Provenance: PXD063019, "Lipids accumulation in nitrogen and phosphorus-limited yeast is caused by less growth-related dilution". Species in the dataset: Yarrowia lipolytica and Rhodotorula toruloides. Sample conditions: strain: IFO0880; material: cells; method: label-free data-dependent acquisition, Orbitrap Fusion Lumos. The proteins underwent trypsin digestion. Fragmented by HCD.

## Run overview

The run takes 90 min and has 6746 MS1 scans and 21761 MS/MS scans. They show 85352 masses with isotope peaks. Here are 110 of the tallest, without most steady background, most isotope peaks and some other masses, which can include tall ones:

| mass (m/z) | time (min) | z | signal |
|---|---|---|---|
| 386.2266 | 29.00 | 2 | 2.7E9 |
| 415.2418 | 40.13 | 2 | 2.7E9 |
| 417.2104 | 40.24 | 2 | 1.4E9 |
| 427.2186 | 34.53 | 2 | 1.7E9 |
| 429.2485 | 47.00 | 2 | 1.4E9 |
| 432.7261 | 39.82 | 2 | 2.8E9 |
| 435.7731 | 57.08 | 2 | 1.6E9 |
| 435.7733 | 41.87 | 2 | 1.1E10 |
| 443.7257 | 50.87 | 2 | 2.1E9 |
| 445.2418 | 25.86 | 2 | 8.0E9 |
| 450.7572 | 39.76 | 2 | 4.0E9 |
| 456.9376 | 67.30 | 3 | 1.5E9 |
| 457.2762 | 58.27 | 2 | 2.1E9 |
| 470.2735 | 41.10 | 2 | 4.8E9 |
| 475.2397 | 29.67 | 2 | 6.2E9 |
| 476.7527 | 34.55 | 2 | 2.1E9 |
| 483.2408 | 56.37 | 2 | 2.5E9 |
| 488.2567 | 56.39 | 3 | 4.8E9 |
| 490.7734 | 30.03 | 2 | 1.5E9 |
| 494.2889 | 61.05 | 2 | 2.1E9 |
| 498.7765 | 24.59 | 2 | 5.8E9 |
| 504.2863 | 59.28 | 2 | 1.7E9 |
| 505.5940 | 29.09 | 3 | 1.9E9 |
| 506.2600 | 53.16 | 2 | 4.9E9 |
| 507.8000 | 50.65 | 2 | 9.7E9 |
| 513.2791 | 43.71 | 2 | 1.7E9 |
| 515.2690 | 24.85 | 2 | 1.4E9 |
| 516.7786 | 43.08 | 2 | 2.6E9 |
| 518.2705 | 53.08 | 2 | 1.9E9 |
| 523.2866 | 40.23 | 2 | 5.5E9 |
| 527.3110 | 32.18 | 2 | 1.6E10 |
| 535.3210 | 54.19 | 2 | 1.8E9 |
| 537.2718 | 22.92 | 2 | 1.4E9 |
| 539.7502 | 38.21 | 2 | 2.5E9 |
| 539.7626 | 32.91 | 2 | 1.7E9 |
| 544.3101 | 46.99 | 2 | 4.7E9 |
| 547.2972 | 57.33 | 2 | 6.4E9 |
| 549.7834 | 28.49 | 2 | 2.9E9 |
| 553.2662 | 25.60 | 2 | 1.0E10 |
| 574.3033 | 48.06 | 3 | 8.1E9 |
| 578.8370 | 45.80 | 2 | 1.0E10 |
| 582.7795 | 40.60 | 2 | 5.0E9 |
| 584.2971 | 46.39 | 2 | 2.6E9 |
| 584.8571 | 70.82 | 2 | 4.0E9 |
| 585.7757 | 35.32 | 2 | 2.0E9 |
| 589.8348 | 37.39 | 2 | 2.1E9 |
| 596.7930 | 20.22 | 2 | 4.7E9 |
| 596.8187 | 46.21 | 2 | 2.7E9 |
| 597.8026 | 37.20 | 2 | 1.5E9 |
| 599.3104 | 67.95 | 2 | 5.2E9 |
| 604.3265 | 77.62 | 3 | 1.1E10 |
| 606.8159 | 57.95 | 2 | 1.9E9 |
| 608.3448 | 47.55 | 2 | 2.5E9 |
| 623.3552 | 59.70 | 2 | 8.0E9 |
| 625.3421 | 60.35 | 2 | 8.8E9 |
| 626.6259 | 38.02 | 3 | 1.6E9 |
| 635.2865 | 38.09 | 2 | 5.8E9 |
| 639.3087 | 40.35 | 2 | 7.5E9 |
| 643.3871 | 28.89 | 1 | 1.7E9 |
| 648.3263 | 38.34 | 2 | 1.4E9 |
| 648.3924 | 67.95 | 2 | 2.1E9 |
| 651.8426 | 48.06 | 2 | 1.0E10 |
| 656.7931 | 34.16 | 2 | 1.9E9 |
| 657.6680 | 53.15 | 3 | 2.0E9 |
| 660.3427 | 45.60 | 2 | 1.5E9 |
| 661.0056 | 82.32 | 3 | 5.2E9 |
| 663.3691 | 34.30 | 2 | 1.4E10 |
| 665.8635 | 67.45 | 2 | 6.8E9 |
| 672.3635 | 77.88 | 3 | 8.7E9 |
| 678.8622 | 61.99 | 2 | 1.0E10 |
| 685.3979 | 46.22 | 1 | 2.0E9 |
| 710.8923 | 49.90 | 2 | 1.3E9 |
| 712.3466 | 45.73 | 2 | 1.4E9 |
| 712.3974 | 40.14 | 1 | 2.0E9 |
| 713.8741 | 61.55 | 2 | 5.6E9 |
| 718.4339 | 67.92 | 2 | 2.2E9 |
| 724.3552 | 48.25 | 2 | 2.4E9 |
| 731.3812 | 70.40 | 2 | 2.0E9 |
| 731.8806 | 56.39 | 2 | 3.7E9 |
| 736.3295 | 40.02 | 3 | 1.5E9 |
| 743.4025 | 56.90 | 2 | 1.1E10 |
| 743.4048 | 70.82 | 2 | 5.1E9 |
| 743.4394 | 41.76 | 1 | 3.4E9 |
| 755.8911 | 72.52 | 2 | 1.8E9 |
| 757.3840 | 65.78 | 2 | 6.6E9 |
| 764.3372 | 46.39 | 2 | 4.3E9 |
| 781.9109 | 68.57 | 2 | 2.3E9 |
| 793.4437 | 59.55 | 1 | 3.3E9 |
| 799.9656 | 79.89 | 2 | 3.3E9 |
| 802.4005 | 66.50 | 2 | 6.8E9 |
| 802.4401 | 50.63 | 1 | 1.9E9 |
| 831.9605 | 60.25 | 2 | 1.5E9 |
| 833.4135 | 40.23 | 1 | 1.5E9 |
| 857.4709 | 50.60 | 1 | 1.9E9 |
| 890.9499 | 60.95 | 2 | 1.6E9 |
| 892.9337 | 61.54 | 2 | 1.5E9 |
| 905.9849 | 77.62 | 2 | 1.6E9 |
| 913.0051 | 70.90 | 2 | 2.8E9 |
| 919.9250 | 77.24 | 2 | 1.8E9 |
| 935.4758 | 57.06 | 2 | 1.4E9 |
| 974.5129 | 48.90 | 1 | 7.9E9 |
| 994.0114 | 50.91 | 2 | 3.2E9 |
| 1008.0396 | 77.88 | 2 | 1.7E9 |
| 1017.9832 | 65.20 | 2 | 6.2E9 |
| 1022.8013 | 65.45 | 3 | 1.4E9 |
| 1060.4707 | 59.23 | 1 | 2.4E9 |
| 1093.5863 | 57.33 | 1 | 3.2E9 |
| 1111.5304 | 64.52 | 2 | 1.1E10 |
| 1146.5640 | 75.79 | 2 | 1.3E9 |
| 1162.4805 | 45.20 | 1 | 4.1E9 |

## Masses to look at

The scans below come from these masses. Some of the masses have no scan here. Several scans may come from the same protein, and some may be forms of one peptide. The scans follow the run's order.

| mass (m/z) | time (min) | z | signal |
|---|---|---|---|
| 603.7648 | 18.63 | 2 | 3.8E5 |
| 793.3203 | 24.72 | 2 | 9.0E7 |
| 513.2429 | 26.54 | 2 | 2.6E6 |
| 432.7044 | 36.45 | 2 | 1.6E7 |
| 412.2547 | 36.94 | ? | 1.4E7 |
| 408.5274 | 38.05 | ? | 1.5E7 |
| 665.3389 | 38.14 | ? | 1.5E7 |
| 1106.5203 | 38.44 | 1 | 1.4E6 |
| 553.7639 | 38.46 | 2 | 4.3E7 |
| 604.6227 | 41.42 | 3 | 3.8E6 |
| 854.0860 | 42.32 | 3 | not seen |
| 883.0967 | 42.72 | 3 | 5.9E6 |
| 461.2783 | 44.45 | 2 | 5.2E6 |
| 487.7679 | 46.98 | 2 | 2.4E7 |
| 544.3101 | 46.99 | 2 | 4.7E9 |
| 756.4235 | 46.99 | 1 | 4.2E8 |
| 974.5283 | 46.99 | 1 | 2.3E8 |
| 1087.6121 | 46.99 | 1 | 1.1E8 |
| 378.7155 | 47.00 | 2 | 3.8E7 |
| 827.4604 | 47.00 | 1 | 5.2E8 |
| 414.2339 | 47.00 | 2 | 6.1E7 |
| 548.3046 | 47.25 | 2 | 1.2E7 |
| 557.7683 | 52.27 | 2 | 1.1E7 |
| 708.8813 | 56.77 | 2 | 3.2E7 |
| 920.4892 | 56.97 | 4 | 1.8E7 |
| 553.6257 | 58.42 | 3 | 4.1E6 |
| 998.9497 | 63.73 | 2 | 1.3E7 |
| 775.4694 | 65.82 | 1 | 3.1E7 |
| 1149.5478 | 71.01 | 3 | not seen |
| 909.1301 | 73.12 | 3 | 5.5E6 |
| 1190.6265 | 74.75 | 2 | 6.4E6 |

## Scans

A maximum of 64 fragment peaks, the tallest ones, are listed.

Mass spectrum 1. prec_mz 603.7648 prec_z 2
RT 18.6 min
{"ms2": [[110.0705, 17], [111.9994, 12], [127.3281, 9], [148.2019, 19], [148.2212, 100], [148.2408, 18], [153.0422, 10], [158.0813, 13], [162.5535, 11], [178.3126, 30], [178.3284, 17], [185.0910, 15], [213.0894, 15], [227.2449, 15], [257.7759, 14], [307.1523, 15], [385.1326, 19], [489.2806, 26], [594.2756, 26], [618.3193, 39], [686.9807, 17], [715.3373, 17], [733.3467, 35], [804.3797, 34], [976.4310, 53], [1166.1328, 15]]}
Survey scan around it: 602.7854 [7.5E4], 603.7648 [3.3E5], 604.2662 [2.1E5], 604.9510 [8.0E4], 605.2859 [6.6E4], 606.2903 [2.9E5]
Annotated peaks: 489.2806 [y4], 618.3193 [y5], 733.3467 [y6], 804.3797 [y7], 976.4310 [y9], 715.3373 [y6-H2O], 213.0894 [b2-H2O], 385.1326 [b4-H2O]
Ranking:
1. ETGDADESLNR, 99%

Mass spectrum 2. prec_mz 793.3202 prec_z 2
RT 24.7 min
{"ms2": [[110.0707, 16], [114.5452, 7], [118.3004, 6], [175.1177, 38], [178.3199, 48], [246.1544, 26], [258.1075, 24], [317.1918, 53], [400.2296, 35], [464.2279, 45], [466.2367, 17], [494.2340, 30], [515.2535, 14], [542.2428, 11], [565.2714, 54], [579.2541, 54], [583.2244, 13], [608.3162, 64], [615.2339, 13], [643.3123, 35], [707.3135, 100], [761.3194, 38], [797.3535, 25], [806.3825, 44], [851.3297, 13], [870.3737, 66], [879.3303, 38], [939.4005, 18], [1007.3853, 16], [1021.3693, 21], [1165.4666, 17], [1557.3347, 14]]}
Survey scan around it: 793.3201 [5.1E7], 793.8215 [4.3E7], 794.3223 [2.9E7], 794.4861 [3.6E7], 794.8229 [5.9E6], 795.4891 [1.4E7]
Annotated peaks: 175.1177 [y1], 246.1544 [y2], 317.1918 [y3], 464.2279 [y4], 579.2541 [y5], 707.3135 [y6], 870.3737 [y7], 1021.3693 [y8], 615.2339 [y10²⁺], 258.1075 [b3], 494.2340 [b5], 565.2714 [b6], 879.3303 [b8], 1007.3853 [b9], 400.2296 [y4-CH4SO], 515.2535 [y5-CH4SO], 643.3123 [y6-CH4SO], 1165.4666 [y10-CH4SO], 466.2367 [a5], 851.3297 [a8], 761.3194 [parent-CH4SO²⁺], 110.0707 [immonium H]
Ranking:
1. ADAVHAC(+47.98)YQDM(+15.99)AAR, 90%

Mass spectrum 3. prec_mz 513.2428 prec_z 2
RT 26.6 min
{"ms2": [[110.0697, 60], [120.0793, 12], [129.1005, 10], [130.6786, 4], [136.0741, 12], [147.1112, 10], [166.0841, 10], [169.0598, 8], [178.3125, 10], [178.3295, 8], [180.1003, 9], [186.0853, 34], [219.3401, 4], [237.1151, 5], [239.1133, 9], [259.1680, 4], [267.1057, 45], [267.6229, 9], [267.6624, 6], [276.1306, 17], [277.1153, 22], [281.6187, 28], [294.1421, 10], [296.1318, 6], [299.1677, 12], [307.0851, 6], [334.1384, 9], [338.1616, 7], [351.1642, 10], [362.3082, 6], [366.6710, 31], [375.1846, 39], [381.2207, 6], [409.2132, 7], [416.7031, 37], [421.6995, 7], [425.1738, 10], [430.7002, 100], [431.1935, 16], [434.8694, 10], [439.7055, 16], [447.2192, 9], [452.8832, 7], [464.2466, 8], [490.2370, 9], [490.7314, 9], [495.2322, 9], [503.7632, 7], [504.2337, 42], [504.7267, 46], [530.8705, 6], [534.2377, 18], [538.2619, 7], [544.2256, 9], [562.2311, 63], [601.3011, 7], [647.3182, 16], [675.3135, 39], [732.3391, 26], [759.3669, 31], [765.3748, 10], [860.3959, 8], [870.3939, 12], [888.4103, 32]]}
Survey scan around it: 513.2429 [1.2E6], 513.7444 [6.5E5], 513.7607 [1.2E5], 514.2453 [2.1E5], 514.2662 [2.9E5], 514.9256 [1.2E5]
Annotated peaks: 166.0841 [y1], 294.1421 [y2], 351.1642 [y3], 464.2466 [y4], 601.3011 [y5], 759.3669 [y7], 888.4103 [y8], 267.1057 [b2], 425.1738 [b4], 562.2311 [b5], 281.6187 [b5²⁺], 675.3135 [b6], 338.1616 [b6²⁺], 732.3391 [b7], 366.6710 [b7²⁺], 860.3959 [b8], 430.7002 [b8²⁺], 276.1306 [y2-H2O], 277.1153 [y2-NH3], 334.1384 [y3-NH3], 447.2192 [y4-NH3], 870.3939 [y8-H2O], 544.2256 [b5-H2O], 421.6995 [b8-H2O²⁺], 239.1133 [a2], 534.2377 [a5], 647.3182 [a6], 504.2337 [parent-H2O²⁺], 504.7267 [parent-NH3²⁺], 186.0853 [GQ internal], 296.1318 [TGH internal], 299.1677 [IGQ internal], 409.2132 [TGHI internal], 110.0697 [immonium H], 120.0793 [immonium F]
Ranking:
1. HETGHIGQF, 99%

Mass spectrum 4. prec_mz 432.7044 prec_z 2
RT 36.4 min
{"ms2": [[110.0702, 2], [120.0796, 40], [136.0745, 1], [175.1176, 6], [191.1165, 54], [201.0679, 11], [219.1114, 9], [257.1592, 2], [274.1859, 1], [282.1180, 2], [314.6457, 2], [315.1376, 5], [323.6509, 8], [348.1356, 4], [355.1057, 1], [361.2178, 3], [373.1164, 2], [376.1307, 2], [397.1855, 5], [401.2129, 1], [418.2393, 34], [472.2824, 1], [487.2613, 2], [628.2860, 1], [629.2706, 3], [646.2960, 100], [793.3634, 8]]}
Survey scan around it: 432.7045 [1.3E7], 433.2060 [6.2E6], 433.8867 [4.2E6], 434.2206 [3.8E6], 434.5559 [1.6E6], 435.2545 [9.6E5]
Annotated peaks: 175.1176 [y1], 274.1859 [y2], 361.2178 [y3], 418.2393 [y4], 646.2960 [y5], 323.6509 [y5²⁺], 793.3634 [y6], 397.1855 [y6²⁺], 219.1114 [b2], 257.1592 [y2-NH3], 401.2129 [y4-NH3], 628.2860 [y5-H2O], 629.2706 [y5-NH3], 314.6457 [y5-H2O²⁺], 315.1376 [y5-NH3²⁺], 191.1165 [a2], 348.1356 [FC(+125.05)-CO internal], 355.1057 [C(+125.05)GS-H2O internal], 373.1164 [C(+125.05)GS internal], 376.1307 [FC(+125.05) internal], 120.0796 [immonium F]
Ranking:
1. AFC(+125.05)GSVR, 99%

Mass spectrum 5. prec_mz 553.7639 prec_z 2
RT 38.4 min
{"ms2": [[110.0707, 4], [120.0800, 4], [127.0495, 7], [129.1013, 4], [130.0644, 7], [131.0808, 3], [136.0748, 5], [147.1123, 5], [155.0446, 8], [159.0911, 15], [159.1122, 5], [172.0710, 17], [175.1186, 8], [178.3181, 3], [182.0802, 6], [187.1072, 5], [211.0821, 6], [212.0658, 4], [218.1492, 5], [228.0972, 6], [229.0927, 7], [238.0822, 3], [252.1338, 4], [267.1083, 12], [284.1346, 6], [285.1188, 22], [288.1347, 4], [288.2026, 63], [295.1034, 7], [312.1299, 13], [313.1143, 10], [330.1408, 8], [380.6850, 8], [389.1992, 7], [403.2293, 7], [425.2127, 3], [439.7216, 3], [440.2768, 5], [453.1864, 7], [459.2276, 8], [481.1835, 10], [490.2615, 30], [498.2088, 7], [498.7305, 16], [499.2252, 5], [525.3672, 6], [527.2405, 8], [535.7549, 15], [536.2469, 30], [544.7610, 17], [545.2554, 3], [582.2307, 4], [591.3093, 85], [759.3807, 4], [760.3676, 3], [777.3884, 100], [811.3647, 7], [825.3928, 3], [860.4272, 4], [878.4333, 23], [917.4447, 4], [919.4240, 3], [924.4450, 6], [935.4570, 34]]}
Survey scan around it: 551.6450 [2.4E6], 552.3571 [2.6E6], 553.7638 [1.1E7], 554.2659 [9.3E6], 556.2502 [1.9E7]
Annotated peaks: 175.1186 [y1], 288.2026 [y2], 403.2293 [y3], 490.2615 [y4], 591.3093 [y5], 777.3884 [y6], 389.1992 [y6²⁺], 878.4333 [y7], 439.7216 [y7²⁺], 935.4570 [y8], 172.0710 [b2], 229.0927 [b3], 330.1408 [b4], 759.3807 [y6-H2O], 760.3676 [y6-NH3], 380.6850 [y6-NH3²⁺], 860.4272 [y7-H2O], 917.4447 [y8-H2O], 459.2276 [y8-H2O²⁺], 155.0446 [b2-NH3], 211.0821 [b3-H2O], 212.0658 [b3-NH3], 312.1299 [b4-H2O], 313.1143 [b4-NH3], 498.2088 [b5-H2O], 544.7610 [parent-H2O²⁺], 545.2554 [parent-NH3²⁺], 288.1347 [TW internal], 159.0911 [immonium W]
Ranking:
1. GNGTWTSDLR, 99%

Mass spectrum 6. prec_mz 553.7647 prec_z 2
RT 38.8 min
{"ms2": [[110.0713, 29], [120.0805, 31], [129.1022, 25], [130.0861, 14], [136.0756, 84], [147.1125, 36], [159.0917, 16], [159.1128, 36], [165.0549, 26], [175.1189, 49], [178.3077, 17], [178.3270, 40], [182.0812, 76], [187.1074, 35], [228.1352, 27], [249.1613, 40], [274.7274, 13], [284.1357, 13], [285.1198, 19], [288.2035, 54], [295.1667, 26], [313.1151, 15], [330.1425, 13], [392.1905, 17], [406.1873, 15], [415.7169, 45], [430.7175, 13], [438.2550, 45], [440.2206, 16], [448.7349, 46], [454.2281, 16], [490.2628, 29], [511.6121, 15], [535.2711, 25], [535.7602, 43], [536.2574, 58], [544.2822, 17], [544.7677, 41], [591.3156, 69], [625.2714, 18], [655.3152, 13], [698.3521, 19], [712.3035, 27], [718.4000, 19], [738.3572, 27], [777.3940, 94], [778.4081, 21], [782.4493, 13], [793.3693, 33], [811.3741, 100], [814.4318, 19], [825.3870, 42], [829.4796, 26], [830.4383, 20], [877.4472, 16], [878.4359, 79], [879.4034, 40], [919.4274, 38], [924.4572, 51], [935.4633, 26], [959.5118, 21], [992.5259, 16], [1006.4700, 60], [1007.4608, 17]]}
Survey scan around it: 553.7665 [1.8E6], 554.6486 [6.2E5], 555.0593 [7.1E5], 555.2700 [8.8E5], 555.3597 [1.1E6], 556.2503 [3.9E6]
The same precursor as scan 5 and at about the same time. Shared peaks include scan 5's b4, y1, y2, y4, y5, y6, y7 and y8.
Annotated peaks: 175.1189 [y1], 288.2035 [y2], 490.2628 [y4], 591.3156 [y5], 777.3940 [y6], 878.4359 [y7], 935.4633 [y8], 330.1425 [b4], 430.7175 [y7-H2O²⁺], 313.1151 [b4-NH3], 544.7677 [parent-H2O²⁺], 159.0917 [immonium W]
Ranking:
1. GNGTWTSDLR, 99%

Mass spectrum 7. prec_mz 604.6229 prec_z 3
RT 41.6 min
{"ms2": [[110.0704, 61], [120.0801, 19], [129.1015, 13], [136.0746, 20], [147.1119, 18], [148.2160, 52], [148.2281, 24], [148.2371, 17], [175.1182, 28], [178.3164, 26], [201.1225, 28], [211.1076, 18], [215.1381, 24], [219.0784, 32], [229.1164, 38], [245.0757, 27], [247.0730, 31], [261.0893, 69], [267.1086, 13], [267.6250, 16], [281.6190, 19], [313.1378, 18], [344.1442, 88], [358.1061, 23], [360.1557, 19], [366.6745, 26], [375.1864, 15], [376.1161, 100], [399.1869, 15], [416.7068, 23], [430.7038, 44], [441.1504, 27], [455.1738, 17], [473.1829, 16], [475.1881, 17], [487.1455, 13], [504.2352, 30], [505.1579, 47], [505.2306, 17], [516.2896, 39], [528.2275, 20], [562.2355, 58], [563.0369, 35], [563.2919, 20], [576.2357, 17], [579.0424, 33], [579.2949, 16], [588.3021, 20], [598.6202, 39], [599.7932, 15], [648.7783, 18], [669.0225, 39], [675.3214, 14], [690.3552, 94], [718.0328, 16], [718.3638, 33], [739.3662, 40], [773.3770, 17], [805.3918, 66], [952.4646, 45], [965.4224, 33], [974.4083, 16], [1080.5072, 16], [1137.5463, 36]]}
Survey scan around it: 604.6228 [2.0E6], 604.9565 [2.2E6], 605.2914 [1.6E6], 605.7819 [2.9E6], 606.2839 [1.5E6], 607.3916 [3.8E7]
Against scan 3, the neutral mass is about 786.38 Da heavier. The peaks in common include that scan's b2, b5, b5²⁺, b6, b7²⁺ and b8²⁺. Shifted by that mass: that scan's y1 to 952.4646 (y8 here), y2 to 1080.5072 (y9 here), y3 to 1137.5463 (y10 here).
Annotated peaks: 175.1182 [y1], 516.2896 [y5], 718.3638 [y6], 805.3918 [y7], 952.4646 [y8], 1080.5072 [y9], 1137.5463 [y10], 773.3770 [y14²⁺], 267.1086 [b2], 562.2355 [b5], 281.6190 [b5²⁺], 675.3214 [b6], 366.6745 [b7²⁺], 430.7038 [b8²⁺], 504.2352 [b9²⁺], 598.6202 [parent-H2O³⁺], 110.0704 [immonium H], 120.0801 [immonium F]
Ranking:
1. HETGHIGQFSW(+15.99)GVANR, 90%

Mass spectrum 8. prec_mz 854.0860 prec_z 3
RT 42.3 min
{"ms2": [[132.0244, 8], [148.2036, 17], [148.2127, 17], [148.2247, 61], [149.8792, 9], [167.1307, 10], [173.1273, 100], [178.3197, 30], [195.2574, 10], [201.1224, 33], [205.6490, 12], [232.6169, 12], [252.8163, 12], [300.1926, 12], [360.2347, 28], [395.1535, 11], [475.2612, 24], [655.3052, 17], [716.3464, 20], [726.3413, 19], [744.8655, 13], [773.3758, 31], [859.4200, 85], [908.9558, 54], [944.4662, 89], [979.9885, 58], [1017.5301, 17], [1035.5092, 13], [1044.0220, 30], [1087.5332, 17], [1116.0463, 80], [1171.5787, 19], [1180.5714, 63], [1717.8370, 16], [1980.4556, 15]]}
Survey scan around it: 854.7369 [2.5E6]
Annotated peaks: 360.2347 [y3], 475.2612 [y4], 1017.5301 [y10], 744.8655 [y15²⁺], 773.3758 [y16²⁺], 1717.8370 [y18], 859.4200 [y18²⁺], 908.9558 [y19²⁺], 979.9885 [y21²⁺], 1044.0220 [y22²⁺], 1087.5332 [y23²⁺], 1116.0463 [y24²⁺], 1180.5714 [y25²⁺], 201.1224 [b2], 944.4662 [b10], 1035.5092 [y22-NH3²⁺], 655.3052 [b7-H2O], 726.3413 [b8-H2O], 173.1273 [a2]
Ranking:
1. SIEGSQAAVTAGGPESTGSGVEIDGRK, 99%

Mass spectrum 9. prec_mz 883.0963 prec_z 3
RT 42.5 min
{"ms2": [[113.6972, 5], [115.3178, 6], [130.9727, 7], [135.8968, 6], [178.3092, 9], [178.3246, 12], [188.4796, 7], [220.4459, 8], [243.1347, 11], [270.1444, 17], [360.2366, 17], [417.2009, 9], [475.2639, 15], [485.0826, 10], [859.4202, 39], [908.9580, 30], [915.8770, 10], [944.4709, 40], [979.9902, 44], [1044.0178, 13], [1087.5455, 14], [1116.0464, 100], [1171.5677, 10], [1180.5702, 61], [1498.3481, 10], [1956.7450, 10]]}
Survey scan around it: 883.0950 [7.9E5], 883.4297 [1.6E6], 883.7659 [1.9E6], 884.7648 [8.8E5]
Against scan 8, the neutral mass is about 87.03 Da heavier. Shared peaks include that scan's y4, y18²⁺, y19²⁺, y21²⁺, y22²⁺, y23²⁺, y24²⁺ and y25²⁺.
Annotated peaks: 360.2366 [y3], 475.2639 [y4], 859.4202 [y18²⁺], 908.9580 [y19²⁺], 944.4709 [y20²⁺], 979.9902 [y21²⁺], 1044.0178 [y22²⁺], 1087.5455 [y23²⁺], 1116.0464 [y24²⁺], 1180.5702 [y25²⁺], 417.2009 [b4], 1171.5677 [y25-H2O²⁺], 270.1444 [b3-H2O], 243.1347 [IE internal]
Ranking:
1. SSIEGSQAAVTAGGPESTGSGVEIDGRK, 90%

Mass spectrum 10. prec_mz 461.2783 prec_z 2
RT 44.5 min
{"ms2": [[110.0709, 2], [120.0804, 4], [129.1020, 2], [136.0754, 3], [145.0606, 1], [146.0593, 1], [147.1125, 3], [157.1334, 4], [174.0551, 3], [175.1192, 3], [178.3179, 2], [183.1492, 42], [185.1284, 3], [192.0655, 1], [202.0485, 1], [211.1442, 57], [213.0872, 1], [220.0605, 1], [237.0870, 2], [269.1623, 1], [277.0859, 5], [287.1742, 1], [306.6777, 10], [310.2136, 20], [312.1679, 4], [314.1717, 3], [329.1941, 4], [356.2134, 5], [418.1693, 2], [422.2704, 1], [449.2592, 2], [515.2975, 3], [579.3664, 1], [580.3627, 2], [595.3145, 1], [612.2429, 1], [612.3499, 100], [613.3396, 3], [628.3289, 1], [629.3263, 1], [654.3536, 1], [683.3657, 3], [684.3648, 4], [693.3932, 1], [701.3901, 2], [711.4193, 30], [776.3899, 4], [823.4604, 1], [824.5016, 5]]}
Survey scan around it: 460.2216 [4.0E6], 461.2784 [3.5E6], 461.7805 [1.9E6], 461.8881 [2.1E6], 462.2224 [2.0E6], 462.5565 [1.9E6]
Annotated peaks: 175.1192 [y1], 329.1941 [y3], 515.2975 [y5], 612.3499 [y6], 306.6777 [y6²⁺], 711.4193 [y7], 356.2134 [y7²⁺], 824.5016 [y8], 211.1442 [b2], 310.2136 [b3], 312.1679 [y3-NH3], 595.3145 [y6-NH3], 183.1492 [a2]
Ranking:
1. PIVPSVPGR, 99%

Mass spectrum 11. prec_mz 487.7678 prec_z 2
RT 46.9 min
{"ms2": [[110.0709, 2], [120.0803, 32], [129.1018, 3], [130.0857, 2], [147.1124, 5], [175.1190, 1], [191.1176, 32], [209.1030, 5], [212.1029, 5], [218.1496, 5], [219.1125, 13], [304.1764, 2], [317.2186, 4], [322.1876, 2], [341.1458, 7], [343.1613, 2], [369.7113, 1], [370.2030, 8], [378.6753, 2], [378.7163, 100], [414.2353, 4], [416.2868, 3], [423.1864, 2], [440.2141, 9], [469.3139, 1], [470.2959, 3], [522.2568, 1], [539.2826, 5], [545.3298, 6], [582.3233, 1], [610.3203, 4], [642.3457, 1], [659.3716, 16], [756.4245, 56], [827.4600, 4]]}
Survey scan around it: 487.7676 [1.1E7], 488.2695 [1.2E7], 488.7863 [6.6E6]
Annotated peaks: 147.1124 [y1], 218.1496 [y2], 317.2186 [y3], 416.2868 [y4], 545.3298 [y5], 659.3716 [y6], 756.4245 [y7], 378.7163 [y7²⁺], 827.4600 [y8], 414.2353 [y8²⁺], 219.1125 [b2], 129.1018 [y1-H2O], 130.0857 [y1-NH3], 642.3457 [y6-NH3], 369.7113 [y7-H2O²⁺], 370.2030 [y7-NH3²⁺], 191.1176 [a2], 212.1029 [PN internal], 341.1458 [PNE internal], 343.1613 [NEV internal], 440.2141 [PNEV internal], 539.2826 [PNEVV internal], 610.3203 [PNEVVA internal], 120.0803 [immonium F]
Ranking:
1. FAPNEVVAK, 99%

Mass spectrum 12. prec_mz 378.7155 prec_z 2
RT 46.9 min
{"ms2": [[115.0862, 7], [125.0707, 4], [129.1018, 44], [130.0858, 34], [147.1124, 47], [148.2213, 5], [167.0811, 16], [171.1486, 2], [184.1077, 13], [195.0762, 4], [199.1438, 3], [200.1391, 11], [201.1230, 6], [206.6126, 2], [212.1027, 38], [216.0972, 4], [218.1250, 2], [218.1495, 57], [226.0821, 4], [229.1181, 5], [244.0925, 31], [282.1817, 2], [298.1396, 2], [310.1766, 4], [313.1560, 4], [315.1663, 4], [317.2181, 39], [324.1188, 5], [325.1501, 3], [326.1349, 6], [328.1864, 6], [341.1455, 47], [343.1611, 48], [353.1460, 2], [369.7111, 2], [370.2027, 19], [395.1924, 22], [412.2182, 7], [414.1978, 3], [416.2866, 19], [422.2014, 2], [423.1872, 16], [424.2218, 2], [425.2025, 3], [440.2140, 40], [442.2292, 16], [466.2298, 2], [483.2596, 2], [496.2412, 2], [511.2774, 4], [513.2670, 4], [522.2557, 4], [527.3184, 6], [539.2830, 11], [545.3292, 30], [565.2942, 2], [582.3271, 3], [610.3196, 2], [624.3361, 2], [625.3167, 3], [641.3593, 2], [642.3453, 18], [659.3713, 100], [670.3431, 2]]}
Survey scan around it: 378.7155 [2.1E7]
Relative to scan 11, this peptide measures about 218.10 Da lighter. The two peak together, so the shorter may have broken off the longer in the ion source. The peaks in common include that scan's y1, y2, y3, y4, y5 and y6.
Annotated peaks: 147.1124 [y1], 218.1495 [y2], 317.2181 [y3], 416.2866 [y4], 545.3292 [y5], 659.3713 [y6], 212.1027 [b2], 341.1455 [b3], 440.2140 [b4], 539.2830 [b5], 610.3196 [b6], 129.1018 [y1-H2O], 130.0858 [y1-NH3], 200.1391 [y2-H2O], 201.1230 [y2-NH3], 527.3184 [y5-H2O], 641.3593 [y6-H2O], 642.3453 [y6-NH3], 195.0762 [b2-NH3], 324.1188 [b3-NH3], 422.2014 [b4-H2O], 423.1872 [b4-NH3], 522.2557 [b5-NH3], 184.1077 [a2], 412.2182 [a4], 582.3271 [a6], 369.7111 [parent-H2O²⁺], 370.2027 [parent-NH3²⁺], 171.1486 [VV-CO internal], 199.1438 [VV internal], 216.0972 [NE-CO internal], 226.0821 [NE-H2O internal], 229.1181 [EV internal], 244.0925 [NE internal], 310.1766 [EVV-H2O internal], 325.1501 [NEV-H2O internal], 328.1864 [EVV internal], 343.1611 [NEV internal], 442.2292 [NEVV internal]
Ranking:
1. PNEVVAK, 99%

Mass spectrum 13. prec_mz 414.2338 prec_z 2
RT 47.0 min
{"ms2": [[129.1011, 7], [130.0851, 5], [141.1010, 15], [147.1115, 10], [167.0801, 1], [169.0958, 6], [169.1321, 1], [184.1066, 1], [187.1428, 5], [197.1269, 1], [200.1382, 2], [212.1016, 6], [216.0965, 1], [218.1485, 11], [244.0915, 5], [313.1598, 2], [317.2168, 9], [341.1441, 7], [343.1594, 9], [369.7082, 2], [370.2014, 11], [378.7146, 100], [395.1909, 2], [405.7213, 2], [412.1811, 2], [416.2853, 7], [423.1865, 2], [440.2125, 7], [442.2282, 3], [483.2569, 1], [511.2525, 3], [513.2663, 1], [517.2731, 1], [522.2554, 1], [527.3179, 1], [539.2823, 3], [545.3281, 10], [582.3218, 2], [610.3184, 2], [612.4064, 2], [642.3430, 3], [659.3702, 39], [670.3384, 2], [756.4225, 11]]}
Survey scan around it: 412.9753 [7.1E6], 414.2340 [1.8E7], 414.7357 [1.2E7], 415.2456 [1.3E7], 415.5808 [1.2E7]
Relative to scan 12, the neutral mass is about 71.04 Da heavier. The two peak together, so the shorter may have broken off the longer in the ion source. The peaks in common include that scan's y1, y2, y3, y4, y5 and y6. Shifted by that mass: scan 12's b3 to 412.1811 (b4 here), b4 to 511.2525 (b5 here), b5 to 610.3184 (b6 here).
Annotated peaks: 147.1115 [y1], 218.1485 [y2], 317.2168 [y3], 416.2853 [y4], 545.3281 [y5], 659.3702 [y6], 756.4225 [y7], 378.7146 [y7²⁺], 169.0958 [b2], 412.1811 [b4], 511.2525 [b5], 610.3184 [b6], 129.1011 [y1-H2O], 130.0851 [y1-NH3], 200.1382 [y2-H2O], 527.3179 [y5-H2O], 642.3430 [y6-NH3], 369.7082 [y7-H2O²⁺], 370.2014 [y7-NH3²⁺], 141.1010 [a2], 483.2569 [a5], 582.3218 [a6], 405.7213 [parent-NH3²⁺], 184.1066 [PN-CO internal], 212.1016 [PN internal], 216.0965 [NE-CO internal], 244.0915 [NE internal], 341.1441 [PNE internal], 343.1594 [NEV internal], 440.2125 [PNEV internal], 442.2282 [NEVV internal], 539.2823 [PNEVV internal]
Ranking:
1. APNEVVAK, 99%

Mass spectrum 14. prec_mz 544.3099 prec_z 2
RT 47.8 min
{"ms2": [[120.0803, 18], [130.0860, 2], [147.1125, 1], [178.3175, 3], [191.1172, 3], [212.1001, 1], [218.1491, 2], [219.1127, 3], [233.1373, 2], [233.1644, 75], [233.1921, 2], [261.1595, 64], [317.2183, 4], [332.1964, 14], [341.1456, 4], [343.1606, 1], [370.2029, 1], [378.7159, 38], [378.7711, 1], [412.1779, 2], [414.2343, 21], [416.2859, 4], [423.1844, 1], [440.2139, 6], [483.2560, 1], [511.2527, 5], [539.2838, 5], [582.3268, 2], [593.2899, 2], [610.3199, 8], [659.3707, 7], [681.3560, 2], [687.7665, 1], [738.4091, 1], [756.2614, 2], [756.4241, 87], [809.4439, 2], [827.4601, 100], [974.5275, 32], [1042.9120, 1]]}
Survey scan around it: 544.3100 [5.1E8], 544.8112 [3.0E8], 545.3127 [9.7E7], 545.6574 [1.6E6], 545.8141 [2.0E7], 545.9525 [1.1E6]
Against scan 11, this peptide measures about 113.08 Da heavier. The two peak together, so the shorter may have broken off the longer in the ion source. Shared peaks include scan 11's y2, y3, y4, y6, y7, y7²⁺, y8 and y8²⁺. Moved by the same mass: scan 11's b2 to 332.1964 (b3 here).
Annotated peaks: 147.1125 [y1], 218.1491 [y2], 317.2183 [y3], 416.2859 [y4], 659.3707 [y6], 756.4241 [y7], 378.7159 [y7²⁺], 827.4601 [y8], 414.2343 [y8²⁺], 974.5275 [y9], 261.1595 [b2], 332.1964 [b3], 130.0860 [y1-NH3], 738.4091 [y7-H2O], 370.2029 [y7-NH3²⁺], 809.4439 [y8-H2O], 233.1644 [a2], 191.1172 [FA-CO internal], 219.1127 [FA internal], 341.1456 [PNE internal], 343.1606 [NEV internal], 440.2139 [PNEV internal], 539.2838 [PNEVV internal], 610.3199 [PNEVVA internal], 120.0803 [immonium F]
Ranking:
1. IFAPNEVVAK, 99%

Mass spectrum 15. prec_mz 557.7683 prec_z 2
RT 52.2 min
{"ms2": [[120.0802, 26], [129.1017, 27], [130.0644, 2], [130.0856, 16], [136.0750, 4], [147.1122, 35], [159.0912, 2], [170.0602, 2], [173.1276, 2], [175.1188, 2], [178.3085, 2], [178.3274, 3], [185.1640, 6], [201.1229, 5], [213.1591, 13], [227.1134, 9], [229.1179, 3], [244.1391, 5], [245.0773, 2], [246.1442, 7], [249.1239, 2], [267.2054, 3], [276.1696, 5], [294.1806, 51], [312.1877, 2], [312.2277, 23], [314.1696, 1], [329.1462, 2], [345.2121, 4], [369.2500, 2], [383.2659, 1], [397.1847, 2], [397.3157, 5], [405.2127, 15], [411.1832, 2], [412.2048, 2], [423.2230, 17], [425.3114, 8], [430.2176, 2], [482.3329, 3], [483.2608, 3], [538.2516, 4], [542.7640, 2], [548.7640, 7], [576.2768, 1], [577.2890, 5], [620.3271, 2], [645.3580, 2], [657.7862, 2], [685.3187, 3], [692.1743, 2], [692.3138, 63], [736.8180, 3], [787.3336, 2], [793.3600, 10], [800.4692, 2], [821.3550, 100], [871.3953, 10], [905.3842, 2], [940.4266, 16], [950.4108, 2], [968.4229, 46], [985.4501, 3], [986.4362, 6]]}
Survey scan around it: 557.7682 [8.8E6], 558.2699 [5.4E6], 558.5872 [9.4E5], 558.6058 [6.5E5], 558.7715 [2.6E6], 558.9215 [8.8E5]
Annotated peaks: 147.1122 [y1], 294.1806 [y2], 423.2230 [y3], 538.2516 [y4], 685.3187 [y5], 871.3953 [y6], 244.1391 [b2], 430.2176 [b3], 577.2890 [b4], 692.3138 [b5], 821.3550 [b6], 411.1832 [b6²⁺], 968.4229 [b7], 129.1017 [y1-H2O], 130.0856 [y1-NH3], 276.1696 [y2-H2O], 405.2127 [y3-H2O], 227.1134 [b2-NH3], 412.2048 [b3-H2O], 950.4108 [b7-H2O], 793.3600 [a6], 940.4266 [a7], 548.7640 [parent-H2O²⁺], 245.0773 [DE internal], 120.0802 [immonium F], 159.0912 [immonium W]
Ranking:
1. SRWFDEFK, 99%

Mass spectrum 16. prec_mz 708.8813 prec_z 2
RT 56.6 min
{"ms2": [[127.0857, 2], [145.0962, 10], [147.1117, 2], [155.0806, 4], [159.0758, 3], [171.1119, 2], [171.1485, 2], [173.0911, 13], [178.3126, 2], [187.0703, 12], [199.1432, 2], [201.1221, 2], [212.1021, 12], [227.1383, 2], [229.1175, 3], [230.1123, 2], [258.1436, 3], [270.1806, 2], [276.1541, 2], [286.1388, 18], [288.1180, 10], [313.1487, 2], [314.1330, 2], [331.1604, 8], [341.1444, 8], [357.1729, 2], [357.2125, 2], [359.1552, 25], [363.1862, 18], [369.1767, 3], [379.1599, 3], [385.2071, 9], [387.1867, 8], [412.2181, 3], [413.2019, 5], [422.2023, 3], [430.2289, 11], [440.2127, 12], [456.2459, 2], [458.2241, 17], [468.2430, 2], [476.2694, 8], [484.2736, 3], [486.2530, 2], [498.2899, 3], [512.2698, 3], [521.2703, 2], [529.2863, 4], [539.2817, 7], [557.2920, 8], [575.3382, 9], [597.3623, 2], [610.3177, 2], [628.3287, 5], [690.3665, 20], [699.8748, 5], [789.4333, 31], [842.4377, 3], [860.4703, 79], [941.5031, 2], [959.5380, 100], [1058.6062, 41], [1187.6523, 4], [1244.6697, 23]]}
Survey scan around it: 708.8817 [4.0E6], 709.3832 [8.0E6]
Annotated peaks: 147.1117 [y1], 276.1541 [y2], 363.1862 [y3], 476.2694 [y4], 575.3382 [y5], 690.3665 [y6], 789.4333 [y7], 860.4703 [y8], 959.5380 [y9], 1058.6062 [y10], 1187.6523 [y11], 1244.6697 [y12], 173.0911 [b2], 230.1123 [b3], 359.1552 [b4], 458.2241 [b5], 557.2920 [b6], 628.3287 [b7], 258.1436 [y2-H2O], 155.0806 [b2-H2O], 212.1021 [b3-H2O], 341.1444 [b4-H2O], 440.2127 [b5-H2O], 539.2817 [b6-H2O], 610.3177 [b7-H2O], 145.0962 [a2], 331.1604 [a4], 430.2289 [a5], 699.8748 [parent-H2O²⁺], 159.0758 [TG internal], 171.1119 [VA internal], 171.1485 [VV-CO internal], 187.0703 [GE internal], 199.1432 [VV internal], 201.1221 [IS internal], 229.1175 [EV internal], 270.1806 [VVA internal], 286.1388 [GEV internal], 288.1180 [TGE internal], 385.2071 [GEVV internal], 387.1867 [TGEV internal]
Ranking:
1. ATGEVVAVN(+0.98)VISEK, 99%

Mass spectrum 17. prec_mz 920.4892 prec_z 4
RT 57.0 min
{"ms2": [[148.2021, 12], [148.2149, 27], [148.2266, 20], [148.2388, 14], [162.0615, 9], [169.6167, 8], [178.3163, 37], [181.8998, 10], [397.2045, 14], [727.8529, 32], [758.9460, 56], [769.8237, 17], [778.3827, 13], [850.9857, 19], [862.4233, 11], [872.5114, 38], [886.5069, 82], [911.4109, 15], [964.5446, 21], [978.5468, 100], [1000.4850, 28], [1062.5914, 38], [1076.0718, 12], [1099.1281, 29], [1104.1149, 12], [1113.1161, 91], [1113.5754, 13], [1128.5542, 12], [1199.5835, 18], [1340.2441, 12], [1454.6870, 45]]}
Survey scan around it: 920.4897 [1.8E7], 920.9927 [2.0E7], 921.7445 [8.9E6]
Annotated peaks: 397.2045 [y3], 1000.4850 [y9], 1128.5542 [y10], 1199.5835 [y11], 1454.6870 [y14], 727.8529 [y14²⁺], 778.3827 [y15²⁺], 862.4233 [y17²⁺], 758.9460 [b15²⁺], 850.9857 [b17²⁺], 886.5069 [b18²⁺], 978.5468 [b20²⁺], 1062.5914 [b22²⁺], 1113.1161 [b23²⁺], 1104.1149 [b23-H2O²⁺]
Ranking:
1. RLLRPSVGLPSPATAPSAPSPATPSAAQSTSQSIYSK, 90%

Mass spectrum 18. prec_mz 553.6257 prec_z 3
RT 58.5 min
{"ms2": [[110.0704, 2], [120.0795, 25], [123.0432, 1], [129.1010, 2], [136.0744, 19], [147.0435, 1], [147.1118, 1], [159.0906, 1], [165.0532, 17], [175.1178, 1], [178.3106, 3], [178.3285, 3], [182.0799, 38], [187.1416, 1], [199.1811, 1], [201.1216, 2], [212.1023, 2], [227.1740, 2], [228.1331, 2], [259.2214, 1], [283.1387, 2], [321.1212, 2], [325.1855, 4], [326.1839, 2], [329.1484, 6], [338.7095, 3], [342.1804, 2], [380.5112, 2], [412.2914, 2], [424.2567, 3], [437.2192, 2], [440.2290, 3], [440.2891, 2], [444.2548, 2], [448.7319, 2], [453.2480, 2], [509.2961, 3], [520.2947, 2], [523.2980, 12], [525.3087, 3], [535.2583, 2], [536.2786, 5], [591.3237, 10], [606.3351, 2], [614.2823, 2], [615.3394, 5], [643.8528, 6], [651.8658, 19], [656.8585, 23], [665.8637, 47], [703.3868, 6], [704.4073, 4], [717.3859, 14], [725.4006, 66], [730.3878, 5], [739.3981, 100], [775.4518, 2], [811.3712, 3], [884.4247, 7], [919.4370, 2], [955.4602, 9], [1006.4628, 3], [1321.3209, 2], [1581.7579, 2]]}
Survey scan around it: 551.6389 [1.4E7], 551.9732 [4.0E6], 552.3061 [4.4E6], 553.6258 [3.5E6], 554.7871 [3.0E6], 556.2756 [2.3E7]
Annotated peaks: 182.0799 [y1], 329.1484 [y2], 614.2823 [y5], 884.4247 [y7], 955.4602 [y8], 444.2548 [b4], 591.3237 [b5], 704.4073 [b6], 775.4518 [b7], 523.2980 [b9²⁺], 615.3394 [b11²⁺], 665.8637 [b12²⁺], 739.3981 [b13²⁺], 606.3351 [b11-H2O²⁺], 656.8585 [b12-H2O²⁺], 730.3878 [b13-H2O²⁺], 201.1216 [SL internal], 120.0795 [immonium F], 136.0744 [immonium Y]
Ranking:
1. SRSLFLANRPSTFY, 99%

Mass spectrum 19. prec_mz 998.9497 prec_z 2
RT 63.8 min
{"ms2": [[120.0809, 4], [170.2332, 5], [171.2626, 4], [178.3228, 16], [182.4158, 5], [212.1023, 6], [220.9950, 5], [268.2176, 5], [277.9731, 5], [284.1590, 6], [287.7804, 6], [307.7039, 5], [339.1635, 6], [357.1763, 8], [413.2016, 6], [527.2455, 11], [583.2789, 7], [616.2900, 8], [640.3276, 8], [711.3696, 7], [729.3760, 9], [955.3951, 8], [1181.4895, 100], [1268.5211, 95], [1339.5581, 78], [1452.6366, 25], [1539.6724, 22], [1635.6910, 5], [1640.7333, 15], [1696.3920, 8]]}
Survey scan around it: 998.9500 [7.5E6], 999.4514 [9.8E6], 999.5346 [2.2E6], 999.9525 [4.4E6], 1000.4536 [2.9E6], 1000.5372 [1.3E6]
Annotated peaks: 955.3951 [y7], 1181.4895 [y9], 1268.5211 [y10], 1339.5581 [y11], 1452.6366 [y12], 1539.6724 [y13], 1640.7333 [y14], 357.1763 [b3], 729.3760 [b7], 339.1635 [b3-H2O], 527.2455 [b5-H2O], 640.3276 [b6-H2O], 711.3696 [b7-H2O]
Ranking:
1. LDQTSLASPEC(+125.05)GSSWYK, 99%

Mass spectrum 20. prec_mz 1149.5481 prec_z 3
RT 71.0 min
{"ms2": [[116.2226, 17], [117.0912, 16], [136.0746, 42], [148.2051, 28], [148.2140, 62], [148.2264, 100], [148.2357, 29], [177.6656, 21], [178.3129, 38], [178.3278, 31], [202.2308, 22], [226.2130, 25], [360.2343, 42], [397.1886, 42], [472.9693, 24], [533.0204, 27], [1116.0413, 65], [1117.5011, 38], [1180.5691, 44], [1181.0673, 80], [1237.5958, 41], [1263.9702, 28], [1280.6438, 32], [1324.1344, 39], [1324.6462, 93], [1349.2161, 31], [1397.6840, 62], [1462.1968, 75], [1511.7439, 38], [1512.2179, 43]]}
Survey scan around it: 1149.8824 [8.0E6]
Against scan 9, the neutral mass is about 799.36 Da heavier. The peaks in common include scan 9's y3, y24²⁺ and y25²⁺.
Annotated peaks: 360.2343 [y3], 1116.0413 [y24²⁺], 1180.5691 [y25²⁺], 1280.6438 [y27²⁺], 1324.1344 [y28²⁺], 1397.6840 [y29²⁺], 1462.1968 [y30²⁺], 1511.7439 [y31²⁺], 136.0746 [immonium Y], 1181.0673 [y25²⁺ M+1], 1324.6462 [y28²⁺ M+1]
Ranking:
1. GFGYVEFSSIEGSQAAVTAGGPESTGSGVEIDGRK, 60%

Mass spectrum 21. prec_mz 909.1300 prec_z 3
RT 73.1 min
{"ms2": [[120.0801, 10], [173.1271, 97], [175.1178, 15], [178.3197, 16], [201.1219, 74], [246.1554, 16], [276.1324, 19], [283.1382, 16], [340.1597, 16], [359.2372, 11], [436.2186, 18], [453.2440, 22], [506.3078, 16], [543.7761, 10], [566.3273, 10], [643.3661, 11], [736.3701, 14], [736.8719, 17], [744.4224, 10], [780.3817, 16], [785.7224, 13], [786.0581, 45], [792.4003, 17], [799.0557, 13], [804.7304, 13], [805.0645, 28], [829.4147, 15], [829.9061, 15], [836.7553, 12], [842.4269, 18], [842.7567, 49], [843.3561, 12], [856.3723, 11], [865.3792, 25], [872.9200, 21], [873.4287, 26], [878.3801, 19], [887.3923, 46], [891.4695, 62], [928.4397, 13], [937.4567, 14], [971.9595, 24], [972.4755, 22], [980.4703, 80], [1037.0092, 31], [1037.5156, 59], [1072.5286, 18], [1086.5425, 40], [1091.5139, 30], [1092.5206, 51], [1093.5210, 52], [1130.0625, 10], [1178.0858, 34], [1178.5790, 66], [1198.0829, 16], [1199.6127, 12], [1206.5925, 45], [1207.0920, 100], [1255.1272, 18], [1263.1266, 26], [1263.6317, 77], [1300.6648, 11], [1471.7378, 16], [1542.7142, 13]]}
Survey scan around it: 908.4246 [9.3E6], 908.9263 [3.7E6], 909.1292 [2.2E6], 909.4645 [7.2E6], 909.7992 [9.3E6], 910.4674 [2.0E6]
Annotated peaks: 175.1178 [y1], 246.1554 [y2], 359.2372 [y3], 506.3078 [y4], 643.3661 [y5], 744.4224 [y6], 1086.5425 [y9], 543.7761 [y9²⁺], 1199.6127 [y10], 1300.6648 [y11], 1471.7378 [y13], 736.3701 [y13²⁺], 829.4147 [y14²⁺], 872.9200 [y15²⁺], 980.4703 [y17²⁺], 1037.0092 [y18²⁺], 1072.5286 [y19²⁺], 1178.0858 [y21²⁺], 1206.5925 [y22²⁺], 804.7304 [y22³⁺], 1263.1266 [y23²⁺], 842.4269 [y23³⁺], 201.1219 [b2], 928.4397 [y16-NH3²⁺], 971.9595 [y17-NH3²⁺], 1198.0829 [y22-NH3²⁺], 173.1271 [a2], 283.1382 [PNA internal], 340.1597 [GPNA internal], 120.0801 [immonium F], 736.8719 [y13²⁺ M+1], 805.0645 [y22³⁺ M+1], 842.7567 [y23³⁺ M+1], 873.4287 [y15²⁺ M+1], 1037.5156 [y18²⁺ M+1], 1178.5790 [y21²⁺ M+1], 1207.0920 [y22²⁺ M+1], 1263.6317 [y23²⁺ M+1]
Ranking:
1. TVLGPNAISQSWGNTINNNTHFIAR, 99%

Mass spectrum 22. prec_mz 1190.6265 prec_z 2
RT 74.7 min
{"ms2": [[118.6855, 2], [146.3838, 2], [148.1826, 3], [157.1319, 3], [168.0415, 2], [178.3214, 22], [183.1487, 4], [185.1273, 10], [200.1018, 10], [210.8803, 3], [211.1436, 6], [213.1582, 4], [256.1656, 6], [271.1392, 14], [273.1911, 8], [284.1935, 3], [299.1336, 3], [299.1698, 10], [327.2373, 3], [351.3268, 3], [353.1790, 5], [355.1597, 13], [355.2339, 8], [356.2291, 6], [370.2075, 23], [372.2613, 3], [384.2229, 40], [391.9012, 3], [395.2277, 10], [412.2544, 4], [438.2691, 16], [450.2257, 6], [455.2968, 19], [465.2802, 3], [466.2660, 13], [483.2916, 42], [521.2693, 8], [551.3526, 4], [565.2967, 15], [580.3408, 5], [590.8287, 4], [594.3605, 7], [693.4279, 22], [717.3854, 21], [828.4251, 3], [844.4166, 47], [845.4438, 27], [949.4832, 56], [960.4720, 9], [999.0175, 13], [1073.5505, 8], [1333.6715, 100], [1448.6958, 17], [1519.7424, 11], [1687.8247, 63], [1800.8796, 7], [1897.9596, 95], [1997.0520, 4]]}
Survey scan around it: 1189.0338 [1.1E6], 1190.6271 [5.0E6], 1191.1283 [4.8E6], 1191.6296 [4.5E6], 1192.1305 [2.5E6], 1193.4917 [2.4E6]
Annotated peaks: 450.2257 [y4], 521.2693 [y5], 717.3854 [y7], 845.4438 [y8], 960.4720 [y9], 1073.5505 [y10], 1333.6715 [y12], 1448.6958 [y13], 1519.7424 [y14], 1687.8247 [y16], 844.4166 [y16²⁺], 1897.9596 [y18], 949.4832 [y18²⁺], 999.0175 [y19²⁺], 185.1273 [b2], 256.1656 [b3], 384.2229 [b4], 483.2916 [b5], 580.3408 [b6], 693.4279 [b7], 828.4251 [y8-NH3], 465.2802 [b5-H2O], 466.2660 [b5-NH3], 157.1319 [a2], 356.2291 [a4], 455.2968 [a5], 183.1487 [PL-CO internal], 200.1018 [AQ internal], 211.1436 [PL internal], 271.1392 [AAQ internal], 299.1698 [AQV internal], 355.1597 [PAAD internal], 370.2075 [AAQV internal], 438.2691 [QVPL internal], 565.2967 [PLPAAD internal]
Ranking:
1. LAAQVPLPAADPYLDQPVASTSR, 99%

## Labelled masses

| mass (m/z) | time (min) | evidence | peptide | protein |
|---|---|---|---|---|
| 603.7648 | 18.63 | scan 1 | ETGDADESLNR | 40S ribosomal protein S21 (A0A061ASF9) |
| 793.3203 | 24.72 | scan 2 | ADAVHAC(+47.98)YQDM(+15.99)AAR | 60S ribosomal protein L20 (A0A061BNJ5) |
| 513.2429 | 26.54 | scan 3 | HETGHIGQF | Glutamine synthetase (A0A061BC96) |
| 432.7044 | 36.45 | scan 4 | AFC(+125.05)GSVR | 40S ribosomal protein S21 (A0A061ASF9) |
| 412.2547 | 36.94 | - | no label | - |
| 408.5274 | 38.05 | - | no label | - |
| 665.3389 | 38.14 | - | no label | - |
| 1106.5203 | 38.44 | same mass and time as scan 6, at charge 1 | GNGTWTSDLR | Monooxygenase (A0A2T0A2H6) |
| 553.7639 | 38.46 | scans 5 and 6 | GNGTWTSDLR | Monooxygenase (A0A2T0A2H6) |
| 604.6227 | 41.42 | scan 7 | HETGHIGQFSW(+15.99)GVANR | Glutamine synthetase (A0A061BC96) |
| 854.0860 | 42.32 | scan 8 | SIEGSQAAVTAGGPESTGSGVEIDGRK | BY PROTMAP: gi|472580369|gb|EMS18176.1| single-stranded DNA binding protein [Rhodosporidium toruloides NP11] gi|647402897|emb|CDR49083.1| RHTO0S23e00276g1_1 [Rhodosporidium toruloides] (A0A0K3CD13) |
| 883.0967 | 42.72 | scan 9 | SSIEGSQAAVTAGGPESTGSGVEIDGRK | BY PROTMAP: gi|472580369|gb|EMS18176.1| single-stranded DNA binding protein [Rhodosporidium toruloides NP11] gi|647402897|emb|CDR49083.1| RHTO0S23e00276g1_1 [Rhodosporidium toruloides] (A0A0K3CD13) |
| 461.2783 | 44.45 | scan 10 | PIVPSVPGR | Monooxygenase (A0A2T0A2H6) |
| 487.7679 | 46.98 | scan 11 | FAPNEVVAK | 60S ribosomal protein L20 (A0A061BNJ5) |
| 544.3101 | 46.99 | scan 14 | IFAPNEVVAK | 60S ribosomal protein L20 (A0A061BNJ5) |
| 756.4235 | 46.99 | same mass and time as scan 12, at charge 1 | PNEVVAK | 60S ribosomal protein L20 (A0A061BNJ5) |
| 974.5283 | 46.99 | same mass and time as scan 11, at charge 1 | FAPNEVVAK | 60S ribosomal protein L20 (A0A061BNJ5) |
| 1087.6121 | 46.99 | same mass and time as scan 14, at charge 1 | IFAPNEVVAK | 60S ribosomal protein L20 (A0A061BNJ5) |
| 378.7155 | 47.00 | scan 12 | PNEVVAK | 60S ribosomal protein L20 (A0A061BNJ5) |
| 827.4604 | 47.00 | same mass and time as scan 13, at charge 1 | APNEVVAK | 60S ribosomal protein L20 (A0A061BNJ5) |
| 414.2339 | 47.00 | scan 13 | APNEVVAK | 60S ribosomal protein L20 (A0A061BNJ5) |
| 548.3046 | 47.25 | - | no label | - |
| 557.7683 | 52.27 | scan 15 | SRWFDEFK | Nineteen complex-related protein 2-domain containing protein (A0A0K3CRN3) |
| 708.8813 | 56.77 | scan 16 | ATGEVVAVN(+0.98)VISEK | 60S ribosomal protein L20 (A0A061BNJ5) |
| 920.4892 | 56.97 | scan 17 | RLLRPSVGLPSPATAPSAPSPATPSAAQSTSQSIYSK | Nineteen complex-related protein 2-domain containing protein (A0A0K3CRN3) |
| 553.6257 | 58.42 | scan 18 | SRSLFLANRPSTFY | 60S ribosomal protein L20 (A0A061BNJ5) |
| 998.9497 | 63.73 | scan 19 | LDQTSLASPEC(+125.05)GSSWYK | Monooxygenase (A0A2T0A2H6) |
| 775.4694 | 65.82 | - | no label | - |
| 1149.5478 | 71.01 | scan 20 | GFGYVEFSSIEGSQAAVTAGGPESTGSGVEIDGRK (uncertain) | BY PROTMAP: gi|472580369|gb|EMS18176.1| single-stranded DNA binding protein [Rhodosporidium toruloides NP11] gi|647402897|emb|CDR49083.1| RHTO0S23e00276g1_1 [Rhodosporidium toruloides] (A0A0K3CD13), if the peptide is right |
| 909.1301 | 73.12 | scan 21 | TVLGPNAISQSWGNTINNNTHFIAR | Monooxygenase (A0A2T0A2H6) |
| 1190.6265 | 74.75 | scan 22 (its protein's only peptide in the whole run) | LAAQVPLPAADPYLDQPVASTSR | BY PROTMAP: gi|472588505|gb|EMS25977.1| DNA excision repair protein ERCC-5 [Rhodosporidium toruloides NP11] gi|647396297|emb|CDR38339.1| RHTO0S03e08416g1_1 [Rhodosporidium toruloides] (A0A0K3C4T5) (rests on one peptide) |

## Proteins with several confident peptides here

- Scans 1 and 4: 2 peptides of 40S ribosomal protein S21 (FGENESH: predicted gene_6.340, A0A061ASF9). These scans cover residues 53-70 of its 86 residues.
- Scans 2, 11, 12, 13, 14, 16 and 18: 7 peptides of 60S ribosomal protein L20 (FGENESH: predicted gene_13.173, A0A061BNJ5). These scans cover residues 29-38, 54-67, 100-113 and 159-172 of its 172 residues.
- Scans 3 and 7: 2 peptides of Glutamine synthetase (RHTO0S_13e04434g, A0A061BC96). These scans cover residues 301-316 of its 360 residues.
- Scans 5, 6, 10, 19 and 21: 4 peptides of Monooxygenase (AAT19DRAFT_9553, A0A2T0A2H6). These scans cover residues 150-158, 258-267, 397-421 and 452-468 of its 575 residues.
- Scans 8 and 9: 2 peptides of BY PROTMAP: gi|472580369|gb|EMS18176.1| single-stranded DNA binding protein [Rhodosporidium toruloides NP11] gi|647402897|emb|CDR49083.1| RHTO0S23e00276g1_1 [Rhodosporidium toruloides] (FGENESH: predicted gene_5.184, A0A0K3CD13). These scans cover residues 424-451 of its 544 residues. Scan 20 may belong here too.
- Scans 15 and 17: 2 peptides of Nineteen complex-related protein 2-domain containing protein (FGENESH: predicted gene_11.168, A0A0K3CRN3). These scans cover residues 114-150 and 408-415 of its 864 residues.